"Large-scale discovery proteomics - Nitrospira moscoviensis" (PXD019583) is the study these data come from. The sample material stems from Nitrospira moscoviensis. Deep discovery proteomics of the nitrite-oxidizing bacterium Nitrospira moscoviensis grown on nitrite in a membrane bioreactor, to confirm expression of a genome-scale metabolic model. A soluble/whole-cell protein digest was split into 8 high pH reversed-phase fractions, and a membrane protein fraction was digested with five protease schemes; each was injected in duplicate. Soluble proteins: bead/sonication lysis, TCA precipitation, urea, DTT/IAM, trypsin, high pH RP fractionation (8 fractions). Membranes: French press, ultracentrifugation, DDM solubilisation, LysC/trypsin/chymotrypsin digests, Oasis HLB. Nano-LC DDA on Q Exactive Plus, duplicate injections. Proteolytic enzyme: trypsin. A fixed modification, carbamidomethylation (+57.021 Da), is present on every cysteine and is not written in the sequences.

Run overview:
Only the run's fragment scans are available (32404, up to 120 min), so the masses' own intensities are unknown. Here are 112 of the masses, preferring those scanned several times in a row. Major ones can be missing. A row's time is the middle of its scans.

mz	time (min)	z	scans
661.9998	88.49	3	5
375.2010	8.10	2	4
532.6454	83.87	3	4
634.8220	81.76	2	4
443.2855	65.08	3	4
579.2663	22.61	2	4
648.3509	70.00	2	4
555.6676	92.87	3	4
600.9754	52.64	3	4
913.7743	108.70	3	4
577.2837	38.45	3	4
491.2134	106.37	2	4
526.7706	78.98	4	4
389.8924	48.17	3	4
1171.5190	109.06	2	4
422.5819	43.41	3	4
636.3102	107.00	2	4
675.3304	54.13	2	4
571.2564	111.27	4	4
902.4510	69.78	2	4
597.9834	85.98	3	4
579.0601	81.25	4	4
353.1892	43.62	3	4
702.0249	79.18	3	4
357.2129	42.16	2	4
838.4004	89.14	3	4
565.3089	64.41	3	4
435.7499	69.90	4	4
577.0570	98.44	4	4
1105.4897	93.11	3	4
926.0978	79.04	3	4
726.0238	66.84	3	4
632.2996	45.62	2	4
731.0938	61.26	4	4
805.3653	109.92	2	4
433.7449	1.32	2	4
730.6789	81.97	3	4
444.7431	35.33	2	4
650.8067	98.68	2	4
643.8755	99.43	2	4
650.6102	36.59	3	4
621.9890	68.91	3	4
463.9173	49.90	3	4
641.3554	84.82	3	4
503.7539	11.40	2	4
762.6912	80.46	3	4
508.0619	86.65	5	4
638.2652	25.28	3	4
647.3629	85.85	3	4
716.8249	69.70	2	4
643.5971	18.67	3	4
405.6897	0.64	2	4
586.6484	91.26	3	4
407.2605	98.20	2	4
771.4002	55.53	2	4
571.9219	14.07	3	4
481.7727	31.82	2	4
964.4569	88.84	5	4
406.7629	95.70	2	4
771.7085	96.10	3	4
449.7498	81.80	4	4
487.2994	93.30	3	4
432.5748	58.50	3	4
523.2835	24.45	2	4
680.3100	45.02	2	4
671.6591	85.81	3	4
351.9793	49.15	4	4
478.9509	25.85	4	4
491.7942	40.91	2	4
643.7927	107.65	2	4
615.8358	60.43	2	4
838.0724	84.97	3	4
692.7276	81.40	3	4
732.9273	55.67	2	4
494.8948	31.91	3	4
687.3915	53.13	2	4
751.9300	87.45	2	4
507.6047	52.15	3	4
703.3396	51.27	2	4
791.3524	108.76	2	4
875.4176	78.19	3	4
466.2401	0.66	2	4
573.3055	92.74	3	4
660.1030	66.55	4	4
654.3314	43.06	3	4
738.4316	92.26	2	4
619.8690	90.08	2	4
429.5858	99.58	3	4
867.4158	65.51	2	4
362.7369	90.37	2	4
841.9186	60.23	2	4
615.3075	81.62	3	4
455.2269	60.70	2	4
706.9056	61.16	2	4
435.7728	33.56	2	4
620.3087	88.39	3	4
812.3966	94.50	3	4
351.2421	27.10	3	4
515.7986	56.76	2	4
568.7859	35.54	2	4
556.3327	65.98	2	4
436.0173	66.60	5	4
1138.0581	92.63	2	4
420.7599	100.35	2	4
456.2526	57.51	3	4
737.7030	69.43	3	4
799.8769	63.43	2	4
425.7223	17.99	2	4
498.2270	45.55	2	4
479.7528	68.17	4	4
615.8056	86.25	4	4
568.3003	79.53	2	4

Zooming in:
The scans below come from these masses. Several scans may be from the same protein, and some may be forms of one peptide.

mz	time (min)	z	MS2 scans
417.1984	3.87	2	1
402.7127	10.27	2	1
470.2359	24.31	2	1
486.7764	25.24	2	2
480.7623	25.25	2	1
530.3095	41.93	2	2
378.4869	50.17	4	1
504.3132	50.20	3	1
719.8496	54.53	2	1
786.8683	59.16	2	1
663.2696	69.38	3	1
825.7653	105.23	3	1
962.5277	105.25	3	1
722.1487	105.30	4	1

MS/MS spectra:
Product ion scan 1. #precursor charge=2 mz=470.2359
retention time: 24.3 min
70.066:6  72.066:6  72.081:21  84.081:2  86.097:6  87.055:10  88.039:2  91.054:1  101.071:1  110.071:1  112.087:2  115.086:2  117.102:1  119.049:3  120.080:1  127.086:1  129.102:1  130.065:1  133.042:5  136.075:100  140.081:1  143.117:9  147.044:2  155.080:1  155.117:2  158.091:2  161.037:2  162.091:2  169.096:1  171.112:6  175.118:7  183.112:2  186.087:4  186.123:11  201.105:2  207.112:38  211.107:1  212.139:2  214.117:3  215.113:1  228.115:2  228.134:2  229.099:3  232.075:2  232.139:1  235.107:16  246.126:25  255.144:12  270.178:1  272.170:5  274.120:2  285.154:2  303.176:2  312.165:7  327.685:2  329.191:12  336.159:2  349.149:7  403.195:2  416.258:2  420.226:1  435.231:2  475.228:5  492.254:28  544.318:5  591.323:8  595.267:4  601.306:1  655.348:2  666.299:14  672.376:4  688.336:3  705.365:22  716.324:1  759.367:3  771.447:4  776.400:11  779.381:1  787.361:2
Leading candidate: YANVYGPR, probability 99%
From: Putative UDP-glucose 4-epimerase (NITMOv2_4165, A0A0K2GHX0)
Peaks accounted for:
ion	m/z
P immonium	70.066
V immonium	72.081
N immonium	87.055
R-NH3 immonium	112.087
internal GP-CO	127.086
Y immonium	136.075
internal GP	155.080
y(1)-NH3	158.091
y(1)	175.118
internal AN	186.087
internal NV-CO	186.123
a(2)	207.112
internal NV	214.117
b(2)	235.107
y(2)-NH3	255.144
y(2)	272.170
internal ANV	285.154
y(3)-NH3	312.165
y(3)	329.191
b(3)	349.149
y(4)-NH3	475.228
y(4)	492.254
y(5)	591.323
y(6)-NH3	688.336
y(6)	705.365
y(7)-NH3	759.367
y(7)	776.400

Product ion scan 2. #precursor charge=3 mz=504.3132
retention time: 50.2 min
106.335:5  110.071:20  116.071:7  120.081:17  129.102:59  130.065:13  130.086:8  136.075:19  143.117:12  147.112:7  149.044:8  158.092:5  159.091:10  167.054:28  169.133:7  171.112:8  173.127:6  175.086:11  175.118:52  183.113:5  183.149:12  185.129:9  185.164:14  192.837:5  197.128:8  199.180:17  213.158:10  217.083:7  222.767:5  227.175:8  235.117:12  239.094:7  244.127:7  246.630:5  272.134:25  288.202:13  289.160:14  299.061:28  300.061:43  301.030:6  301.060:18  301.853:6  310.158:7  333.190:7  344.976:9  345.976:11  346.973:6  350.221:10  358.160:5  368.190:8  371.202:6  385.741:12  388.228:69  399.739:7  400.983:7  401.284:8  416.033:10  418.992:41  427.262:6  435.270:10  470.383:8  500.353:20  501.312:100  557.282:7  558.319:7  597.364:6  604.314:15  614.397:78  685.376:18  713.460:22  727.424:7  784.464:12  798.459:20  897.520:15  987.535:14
Leading candidate: IKKDELAVLLVNR, probability 98%
From: Putative periplasmic serine endoprotease DegP-like (htrA, A0A0K2GGK4)
Peaks accounted for:
ion	m/z
y(1)-NH3	158.092
y(1)	175.118
y(2)-NH3	272.134
y(2)	289.160
internal DEL	358.160
y(3)-NH3	371.202
y(3)	388.228
b(7)^2	399.739
y(4)	501.312
y(5)-NH3	597.364
y(5)	614.397
y(6)	713.460
b(6)	727.424
b(7)	798.459
b(8)	897.520

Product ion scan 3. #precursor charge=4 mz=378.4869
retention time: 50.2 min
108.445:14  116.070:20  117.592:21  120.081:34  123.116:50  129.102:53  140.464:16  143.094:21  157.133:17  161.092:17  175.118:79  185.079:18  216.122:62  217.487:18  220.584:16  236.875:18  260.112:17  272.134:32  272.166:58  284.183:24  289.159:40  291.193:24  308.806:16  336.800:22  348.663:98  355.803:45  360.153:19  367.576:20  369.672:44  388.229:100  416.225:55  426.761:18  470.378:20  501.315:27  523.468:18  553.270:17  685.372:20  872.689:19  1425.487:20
Same neutral mass as scan 2, in a different charge state and at about the same time. Recurring here: that scan's y(1), y(2), y(3) and y(4).
Leading candidate: IKKDELAVLLVNR, probability 90%
From: Putative periplasmic serine endoprotease DegP-like (htrA, A0A0K2GGK4)
Peaks accounted for:
ion	m/z
y(1)	175.118
y(2)-NH3	272.134
y(2)	289.159
y(3)	388.229
y(4)	501.315

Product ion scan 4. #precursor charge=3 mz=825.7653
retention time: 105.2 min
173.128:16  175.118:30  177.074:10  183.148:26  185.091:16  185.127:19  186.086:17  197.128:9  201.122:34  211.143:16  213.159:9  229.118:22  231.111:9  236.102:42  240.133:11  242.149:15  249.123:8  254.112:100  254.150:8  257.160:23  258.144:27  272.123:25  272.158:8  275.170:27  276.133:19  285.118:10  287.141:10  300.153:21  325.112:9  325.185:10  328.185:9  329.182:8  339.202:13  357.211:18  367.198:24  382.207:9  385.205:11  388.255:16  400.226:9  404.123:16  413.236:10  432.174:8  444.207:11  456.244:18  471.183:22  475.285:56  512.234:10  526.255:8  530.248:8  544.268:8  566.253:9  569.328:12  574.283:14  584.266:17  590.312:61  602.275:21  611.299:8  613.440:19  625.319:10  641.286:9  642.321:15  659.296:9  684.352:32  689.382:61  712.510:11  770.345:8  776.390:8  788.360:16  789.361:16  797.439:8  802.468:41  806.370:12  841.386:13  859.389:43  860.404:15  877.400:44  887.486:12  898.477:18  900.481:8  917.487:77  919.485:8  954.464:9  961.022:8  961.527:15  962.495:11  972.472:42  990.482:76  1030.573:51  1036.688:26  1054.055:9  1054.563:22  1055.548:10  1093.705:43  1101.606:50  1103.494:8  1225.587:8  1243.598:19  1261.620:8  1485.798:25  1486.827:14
Leading candidate: TGGSEGIGFAIPSSIALDIVDSLQK, probability 99%
From: Putative periplasmic serine endoprotease DegP-like (htrA, A0A0K2GGK4)
Peaks accounted for:
ion	m/z
internal SI-CO	173.128
internal IP-CO	183.148
internal PS	185.091
internal AI	185.127
internal SI	201.122
internal IP	211.143
internal IV	213.159
internal LD	229.118
internal LQ	242.149
internal PSS-H2O	254.112
internal SIA-H2O	254.150
y(2)-H2O	257.160
y(2)-NH3	258.144
internal PSS	272.123
internal SIA	272.158
y(2)	275.170
internal GFA	276.133
b(4)-H2O	285.118
internal EGI	300.153
internal DIV	328.185
internal SLQ	329.182
internal IPSS	385.205
y(3)	388.255
internal IALD	413.236
b(5)	432.174
internal DSLQ	444.207
internal PSSIA	456.244
b(6)-H2O	471.183
y(4)	475.285
internal PSSIAL	569.328
a(7)	574.283
b(7)-H2O	584.266
y(5)	590.312
b(7)	602.275
b(8)-H2O	641.286
b(8)	659.296
y(6)	689.382
b(9)-H2O	788.360
b(9)-H2O M+1	789.361
y(7)	802.468
b(9)	806.370
b(10)-H2O	859.389
b(10)	877.400
y(8)	917.487
a(11)	962.495
b(11)-H2O	972.472
b(11)	990.482
y(9)	1030.573
y(10)	1101.606
b(14)-H2O	1243.598
y(14)	1485.798

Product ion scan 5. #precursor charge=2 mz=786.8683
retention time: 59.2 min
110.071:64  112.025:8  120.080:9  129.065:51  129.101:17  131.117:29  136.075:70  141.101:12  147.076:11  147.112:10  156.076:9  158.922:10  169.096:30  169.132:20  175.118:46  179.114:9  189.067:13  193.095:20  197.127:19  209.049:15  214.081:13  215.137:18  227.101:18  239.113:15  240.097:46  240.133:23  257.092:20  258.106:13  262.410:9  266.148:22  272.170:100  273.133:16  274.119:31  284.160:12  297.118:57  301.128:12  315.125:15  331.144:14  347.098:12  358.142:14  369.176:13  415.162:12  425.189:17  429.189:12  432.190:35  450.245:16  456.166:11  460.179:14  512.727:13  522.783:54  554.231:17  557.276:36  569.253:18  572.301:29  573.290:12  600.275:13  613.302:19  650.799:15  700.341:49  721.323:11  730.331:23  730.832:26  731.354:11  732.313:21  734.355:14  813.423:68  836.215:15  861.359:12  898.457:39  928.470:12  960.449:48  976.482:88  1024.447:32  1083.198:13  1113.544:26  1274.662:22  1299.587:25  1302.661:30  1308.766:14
Leading candidate: LCGEHYLSYFQR, probability 90%
From: Putative UDP-glucose 4-epimerase (NITMOv2_4165, A0A0K2GHX0)
Peaks accounted for:
ion	m/z
H immonium	110.071
F immonium	120.080
Y immonium	136.075
y(1)	175.118
b(2)	274.119
b(3)	331.144
internal CGE	347.098
a(4)	432.190
y(3)	450.245
b(4)	460.179
y(8)^2	557.276
y(4)	613.302
y(5)	700.341
y(11)-H2O^2	721.323
y(11)^2	730.331
y(11)^2 M+1	730.832
y(6)	813.423
y(7)	976.482
y(8)	1113.544
y(10)	1299.587

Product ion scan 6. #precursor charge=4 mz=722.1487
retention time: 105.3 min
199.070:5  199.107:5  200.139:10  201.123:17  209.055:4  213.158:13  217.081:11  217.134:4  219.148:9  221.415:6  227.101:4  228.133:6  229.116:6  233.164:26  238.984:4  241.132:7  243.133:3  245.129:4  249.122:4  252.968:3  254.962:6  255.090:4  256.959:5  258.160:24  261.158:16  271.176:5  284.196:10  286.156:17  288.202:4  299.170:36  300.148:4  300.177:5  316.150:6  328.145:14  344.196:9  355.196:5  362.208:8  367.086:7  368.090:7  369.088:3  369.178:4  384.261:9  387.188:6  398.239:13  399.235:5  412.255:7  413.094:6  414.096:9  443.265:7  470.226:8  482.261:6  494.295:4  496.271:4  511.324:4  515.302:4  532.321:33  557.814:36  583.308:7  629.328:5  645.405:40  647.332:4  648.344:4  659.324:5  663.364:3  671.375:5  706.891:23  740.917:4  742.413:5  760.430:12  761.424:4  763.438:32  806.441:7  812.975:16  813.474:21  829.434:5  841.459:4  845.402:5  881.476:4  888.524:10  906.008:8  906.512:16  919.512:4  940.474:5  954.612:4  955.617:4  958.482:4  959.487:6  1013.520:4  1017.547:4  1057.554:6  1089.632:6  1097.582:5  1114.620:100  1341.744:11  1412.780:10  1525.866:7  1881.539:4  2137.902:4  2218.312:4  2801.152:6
Leading candidate: LFTVADLSEVWVIANIPEKDIPFIR, probability 99%
From: Putative Heavy metal efflux system, membrane fusion protein (NITMOv2_2615, A0A0K2GDK0)
Peaks accounted for:
ion	m/z
internal SE-H2O	199.070
internal PE-CO	199.107
internal NI-CO	200.139
internal TV	201.123
internal VI	213.158
internal SE	217.081
internal PF-CO	217.134
internal PE	227.101
internal NI	228.133
internal DL	229.116
a(2)	233.164
internal PF	245.129
internal FT	249.122
internal VW-CO	258.160
b(2)	261.158
y(2)-NH3	271.176
internal VIA	284.196
internal VW	286.156
y(2)	288.202
internal IAN	299.170
internal DLS	316.150
b(3)-H2O	344.196
internal PEK	355.196
b(3)	362.208
internal TVAD	387.188
internal VIAN	398.239
internal WVI	399.235
internal IANI	412.255
b(4)-H2O	443.265
internal PEKD	470.226
y(4)-NH3	515.302
y(9)^2	557.814
internal PEKDI	583.308
b(6)-H2O	629.328
y(5)	645.405
b(6)	647.332
y(11)^2	671.375
y(12)^2	706.891
b(7)-H2O	742.413
b(7)	760.430
y(13)^2	763.438
y(14)^2	812.975
y(14)^2 M+1	813.474
b(8)-H2O	829.434
y(7)	888.524
y(15)^2	906.008
y(15)^2 M+1	906.512
b(9)-H2O	958.482
b(10)-H2O	1057.554
y(9)-NH3	1097.582
y(9)	1114.620
y(11)	1341.744
y(12)	1412.780
y(13)	1525.866

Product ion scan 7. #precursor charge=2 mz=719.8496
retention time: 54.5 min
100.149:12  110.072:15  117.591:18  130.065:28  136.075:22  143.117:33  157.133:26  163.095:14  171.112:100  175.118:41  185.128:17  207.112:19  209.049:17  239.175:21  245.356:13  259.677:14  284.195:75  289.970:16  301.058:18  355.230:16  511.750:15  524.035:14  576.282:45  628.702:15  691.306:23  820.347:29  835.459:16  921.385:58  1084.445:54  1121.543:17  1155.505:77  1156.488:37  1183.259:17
Leading candidate: VALAYTEDSQWR, probability 99%
From: 50S ribosomal protein L21 (NITMOv2_1282, A0A0K2G9U1)
Peaks accounted for:
ion	m/z
Y immonium	136.075
a(2)	143.117
internal AL-CO	157.133
b(2)	171.112
y(1)	175.118
internal AL	185.128
b(3)	284.195
b(4)	355.230
y(4)	576.282
y(5)	691.306
y(6)	820.347
y(7)	921.385
y(8)	1084.445
y(9)	1155.505

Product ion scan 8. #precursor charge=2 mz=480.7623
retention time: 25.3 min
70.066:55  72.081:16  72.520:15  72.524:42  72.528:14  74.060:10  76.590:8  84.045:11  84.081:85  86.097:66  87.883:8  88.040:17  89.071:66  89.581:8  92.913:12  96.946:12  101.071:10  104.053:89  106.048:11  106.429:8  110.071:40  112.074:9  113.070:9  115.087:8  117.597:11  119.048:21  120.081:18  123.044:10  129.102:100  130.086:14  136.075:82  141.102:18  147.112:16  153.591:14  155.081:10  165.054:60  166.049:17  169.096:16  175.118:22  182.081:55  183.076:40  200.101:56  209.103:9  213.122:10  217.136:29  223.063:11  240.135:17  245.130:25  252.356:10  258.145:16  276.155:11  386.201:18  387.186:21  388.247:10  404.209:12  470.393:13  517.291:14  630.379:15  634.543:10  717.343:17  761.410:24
Leading candidate: AQMLLQEK, probability 99%
From: Putative Heavy metal efflux system, membrane fusion protein (NITMOv2_2615, A0A0K2GDK0)
Peaks accounted for:
ion	m/z
E-H2O immonium	84.045
K-NH3 immonium	84.081
L/I immonium	86.097
Q immonium	101.071
M immonium	104.053
y(1)-H2O	129.102
y(1)-NH3	130.086
y(1)	147.112
b(2)-NH3	183.076
b(2)	200.101
y(2)-H2O	258.145
y(2)	276.155
y(3)-H2O	386.201
y(3)-NH3	387.186
y(3)	404.209
y(4)	517.291
y(5)	630.379
y(6)	761.410

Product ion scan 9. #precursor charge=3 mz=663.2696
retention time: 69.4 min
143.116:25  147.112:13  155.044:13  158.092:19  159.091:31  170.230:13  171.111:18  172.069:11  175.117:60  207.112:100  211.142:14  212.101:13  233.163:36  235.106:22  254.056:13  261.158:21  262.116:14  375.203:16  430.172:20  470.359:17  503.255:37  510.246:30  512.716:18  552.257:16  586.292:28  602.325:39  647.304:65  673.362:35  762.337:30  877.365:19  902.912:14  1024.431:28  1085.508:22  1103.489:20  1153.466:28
Leading candidate: AYGNENWEFDDHGFMR, probability 99%
From: 50S ribosomal protein L21 (NITMOv2_1282, A0A0K2G9U1)
Peaks accounted for:
ion	m/z
y(1)-NH3	158.092
W immonium	159.091
internal GN	172.069
y(1)	175.117
a(2)	207.112
b(2)	235.106
internal ENW	430.172
y(4)	510.246
y(8)^2	512.716
y(5)	647.304
y(6)	762.337
y(7)	877.365
y(8)	1024.431
y(9)	1153.466

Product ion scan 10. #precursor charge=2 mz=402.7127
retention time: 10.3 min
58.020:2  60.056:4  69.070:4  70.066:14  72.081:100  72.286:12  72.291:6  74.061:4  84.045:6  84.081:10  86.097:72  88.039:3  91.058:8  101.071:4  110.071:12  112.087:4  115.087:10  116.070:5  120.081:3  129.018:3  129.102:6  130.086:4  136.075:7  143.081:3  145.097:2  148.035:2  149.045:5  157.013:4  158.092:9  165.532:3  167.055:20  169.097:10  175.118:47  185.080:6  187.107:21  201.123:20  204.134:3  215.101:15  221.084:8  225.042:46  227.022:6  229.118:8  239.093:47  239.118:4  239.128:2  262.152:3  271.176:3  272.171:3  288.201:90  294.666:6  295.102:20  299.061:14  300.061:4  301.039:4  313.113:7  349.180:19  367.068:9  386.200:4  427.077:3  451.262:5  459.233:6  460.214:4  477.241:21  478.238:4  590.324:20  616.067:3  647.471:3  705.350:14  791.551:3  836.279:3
Leading candidate: VDIQSSR, probability 99%
From: Putative UDP-glucose 4-epimerase (NITMOv2_4165, A0A0K2GHX0)
Peaks accounted for:
ion	m/z
V immonium	72.081
Q-NH3 immonium	84.045
L/I immonium	86.097
D immonium	88.039
Q immonium	101.071
R-NH3 immonium	112.087
y(1)-NH3	158.092
y(1)	175.118
a(2)	187.107
internal DI-CO	201.123
b(2)	215.101
internal DI	229.118
y(2)	262.152
y(3)	349.180
y(4)-H2O	459.233
y(4)-NH3	460.214
y(4)	477.241
y(5)	590.324
y(6)	705.350

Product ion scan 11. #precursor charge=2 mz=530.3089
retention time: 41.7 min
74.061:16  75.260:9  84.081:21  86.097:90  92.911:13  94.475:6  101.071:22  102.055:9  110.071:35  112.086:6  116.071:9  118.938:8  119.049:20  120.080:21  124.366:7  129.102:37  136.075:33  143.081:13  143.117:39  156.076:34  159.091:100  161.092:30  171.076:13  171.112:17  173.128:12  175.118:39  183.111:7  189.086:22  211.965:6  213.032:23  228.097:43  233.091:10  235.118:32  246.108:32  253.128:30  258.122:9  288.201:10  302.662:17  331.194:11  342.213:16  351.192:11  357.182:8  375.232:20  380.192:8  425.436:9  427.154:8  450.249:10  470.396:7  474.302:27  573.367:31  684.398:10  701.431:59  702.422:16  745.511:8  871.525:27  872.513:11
Leading candidate: TSGIQVVSLR, probability 99%
From: Putative UDP-glucose 4-epimerase (NITMOv2_4165, A0A0K2GHX0)
Peaks accounted for:
ion	m/z
a(1)	74.061
L/I immonium	86.097
Q immonium	101.071
R-NH3 immonium	112.086
internal GI-CO	143.117
a(2)	161.092
b(2)-H2O	171.076
internal GI	171.112
y(1)	175.118
b(2)	189.086
b(3)-H2O	228.097
b(3)	246.108
y(2)	288.201
y(6)-H2O^2	342.213
y(3)	375.232
y(4)	474.302
y(5)	573.367
y(6)-NH3	684.398
y(6)	701.431
y(8)	871.525

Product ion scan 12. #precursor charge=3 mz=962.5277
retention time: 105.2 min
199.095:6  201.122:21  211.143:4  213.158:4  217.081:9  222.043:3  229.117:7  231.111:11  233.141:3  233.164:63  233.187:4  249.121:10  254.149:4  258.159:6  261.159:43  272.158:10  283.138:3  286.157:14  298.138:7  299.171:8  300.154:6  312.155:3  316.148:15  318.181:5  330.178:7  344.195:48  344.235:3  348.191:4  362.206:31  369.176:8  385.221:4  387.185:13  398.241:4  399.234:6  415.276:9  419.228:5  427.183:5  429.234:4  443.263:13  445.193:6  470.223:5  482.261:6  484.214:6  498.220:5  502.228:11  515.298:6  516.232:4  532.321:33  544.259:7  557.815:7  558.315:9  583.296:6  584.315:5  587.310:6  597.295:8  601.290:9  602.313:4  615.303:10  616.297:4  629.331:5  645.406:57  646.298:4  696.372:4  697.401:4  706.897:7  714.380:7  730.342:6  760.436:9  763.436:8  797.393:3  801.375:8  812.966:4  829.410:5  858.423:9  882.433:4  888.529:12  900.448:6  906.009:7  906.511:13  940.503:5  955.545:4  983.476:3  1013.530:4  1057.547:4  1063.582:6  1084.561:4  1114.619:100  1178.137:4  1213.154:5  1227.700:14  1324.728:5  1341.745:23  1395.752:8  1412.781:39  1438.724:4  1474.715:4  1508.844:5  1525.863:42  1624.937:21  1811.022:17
Same neutral mass as scan 6, at another charge and at about the same time. The peaks in common include that scan's y(9)^2, y(11), y(12), y(12)^2, y(13), y(13)^2, y(14)^2 and y(15)^2.
Leading candidate: LFTVADLSEVWVIANIPEKDIPFIR, probability 99%
From: Putative Heavy metal efflux system, membrane fusion protein (NITMOv2_2615, A0A0K2GDK0)
Peaks accounted for:
ion	m/z
internal TV	201.122
internal IP	211.143
internal VI	213.158
internal SE	217.081
internal DL	229.117
internal FT-H2O	231.111
a(2)	233.164
internal FT	249.121
internal TVA-H2O	254.149
b(2)	261.159
internal TVA	272.158
internal DLS-H2O	298.138
internal IAN	299.171
internal ADL	300.154
internal DLS	316.148
internal FTV-H2O	330.178
b(3)-H2O	344.195
internal FTV	348.191
b(3)	362.206
internal VWV	385.221
internal TVAD	387.185
internal VIAN	398.241
internal WVI	399.234
internal FTVA	419.228
internal LSEV	429.234
b(4)-H2O	443.263
internal DLSE	445.193
internal PEKD	470.223
internal SEVW	502.228
y(4)-NH3	515.298
y(9)^2	557.815
y(9)^2 M+1	558.315
b(6)-H2O	629.331
y(5)	645.406
y(12)^2	706.897
y(13)^2	763.436
y(14)^2	812.966
y(7)	888.529
y(15)^2	906.009
y(15)^2 M+1	906.511
y(16)^2	955.545
b(10)-H2O	1057.547
b(19)^2	1063.582
y(9)	1114.619
y(21)^2	1213.154
y(10)	1227.700
y(11)-NH3	1324.728
y(11)	1341.745
y(12)-NH3	1395.752
y(12)	1412.781
y(13)-NH3	1508.844
y(13)	1525.863
y(14)	1624.937
y(15)	1811.022

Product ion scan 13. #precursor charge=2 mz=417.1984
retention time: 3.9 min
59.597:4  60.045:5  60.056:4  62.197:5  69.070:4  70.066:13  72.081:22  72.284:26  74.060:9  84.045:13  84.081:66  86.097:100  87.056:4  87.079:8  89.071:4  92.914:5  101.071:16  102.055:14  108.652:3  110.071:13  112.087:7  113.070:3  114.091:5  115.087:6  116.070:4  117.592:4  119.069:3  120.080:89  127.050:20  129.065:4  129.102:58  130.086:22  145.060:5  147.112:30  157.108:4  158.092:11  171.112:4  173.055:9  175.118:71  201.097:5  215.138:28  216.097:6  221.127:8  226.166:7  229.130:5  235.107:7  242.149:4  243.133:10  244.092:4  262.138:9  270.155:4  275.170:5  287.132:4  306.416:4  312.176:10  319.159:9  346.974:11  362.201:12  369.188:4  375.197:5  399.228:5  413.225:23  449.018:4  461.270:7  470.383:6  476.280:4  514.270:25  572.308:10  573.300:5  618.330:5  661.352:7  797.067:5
Leading candidate: GDFTTHR, probability 99%
From: Putative Heavy metal efflux system, membrane fusion protein (NITMOv2_2615, A0A0K2GDK0)
Peaks accounted for:
ion	m/z
T immonium	74.060
H immonium	110.071
R-NH3 immonium	112.087
F immonium	120.080
a(2)	145.060
y(1)-H2O	157.108
y(1)-NH3	158.092
b(2)	173.055
y(1)	175.118
y(2)	312.176
y(3)	413.225
y(4)	514.270

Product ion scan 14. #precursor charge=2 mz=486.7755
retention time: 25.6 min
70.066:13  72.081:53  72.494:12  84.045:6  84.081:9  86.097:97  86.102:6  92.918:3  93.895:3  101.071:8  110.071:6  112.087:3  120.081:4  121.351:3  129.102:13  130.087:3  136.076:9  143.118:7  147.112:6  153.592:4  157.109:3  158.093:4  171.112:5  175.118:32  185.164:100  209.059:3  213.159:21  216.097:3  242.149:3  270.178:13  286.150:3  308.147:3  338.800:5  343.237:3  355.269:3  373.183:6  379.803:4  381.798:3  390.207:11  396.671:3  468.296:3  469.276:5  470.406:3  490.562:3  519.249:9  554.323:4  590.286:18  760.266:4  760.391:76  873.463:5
Leading candidate: VIGLAESQR, probability 99%
From: Putative Heavy metal efflux system, membrane fusion protein (NITMOv2_2615, A0A0K2GDK0)
Peaks accounted for:
ion	m/z
V immonium	72.081
E-H2O immonium	84.045
L/I immonium	86.097
Q immonium	101.071
R-NH3 immonium	112.087
internal IG-CO	143.118
y(1)-H2O	157.109
y(1)-NH3	158.093
internal IG	171.112
y(1)	175.118
a(2)	185.164
b(2)	213.159
internal SQ	216.097
internal GLA	242.149
b(3)	270.178
y(2)-NH3	286.150
y(3)-NH3	373.183
y(3)	390.207
y(4)	519.249
y(5)	590.286
y(7)	760.391

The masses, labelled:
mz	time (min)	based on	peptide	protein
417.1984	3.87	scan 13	GDFTTHR	Putative Heavy metal efflux system, membrane fusion protein (A0A0K2GDK0)
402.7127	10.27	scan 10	VDIQSSR	Putative UDP-glucose 4-epimerase (A0A0K2GHX0)
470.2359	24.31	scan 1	YANVYGPR	Putative UDP-glucose 4-epimerase (A0A0K2GHX0)
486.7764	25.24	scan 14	VIGLAESQR	Putative Heavy metal efflux system, membrane fusion protein (A0A0K2GDK0)
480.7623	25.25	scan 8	AQMLLQEK	Putative Heavy metal efflux system, membrane fusion protein (A0A0K2GDK0)
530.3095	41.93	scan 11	TSGIQVVSLR	Putative UDP-glucose 4-epimerase (A0A0K2GHX0)
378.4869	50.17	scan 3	IKKDELAVLLVNR	htrA
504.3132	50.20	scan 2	IKKDELAVLLVNR	htrA
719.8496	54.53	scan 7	VALAYTEDSQWR	50S ribosomal protein L21 (A0A0K2G9U1)
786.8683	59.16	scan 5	LCGEHYLSYFQR	Putative UDP-glucose 4-epimerase (A0A0K2GHX0)
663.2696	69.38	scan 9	AYGNENWEFDDHGFMR	50S ribosomal protein L21 (A0A0K2G9U1)
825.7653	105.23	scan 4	TGGSEGIGFAIPSSIALDIVDSLQK	htrA
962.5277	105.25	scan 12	LFTVADLSEVWVIANIPEKDIPFIR	Putative Heavy metal efflux system, membrane fusion protein (A0A0K2GDK0)
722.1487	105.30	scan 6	LFTVADLSEVWVIANIPEKDIPFIR	Putative Heavy metal efflux system, membrane fusion protein (A0A0K2GDK0)

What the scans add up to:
- Scans 1, 5, 10 and 11: 4 peptides of Putative UDP-glucose 4-epimerase (NITMOv2_4165, A0A0K2GHX0). These scans cover residues 50-56 and 146-175 of its 307 residues.
- Scans 2, 3 and 4: 2 peptides of Putative periplasmic serine endoprotease DegP-like (htrA, A0A0K2GGK4). These scans cover residues 258-282 and 480-492 of its 504 residues.
- Scans 6, 8, 12, 13 and 14: 4 peptides of Putative Heavy metal efflux system, membrane fusion protein (NITMOv2_2615, A0A0K2GDK0). These scans cover residues 108-114, 187-203 and 272-296 of its 442 residues.
- Scans 7 and 9: 2 peptides of 50S ribosomal protein L21 (NITMOv2_1282, A0A0K2G9U1). These scans cover residues 55-66 and 124-139 of its 176 residues.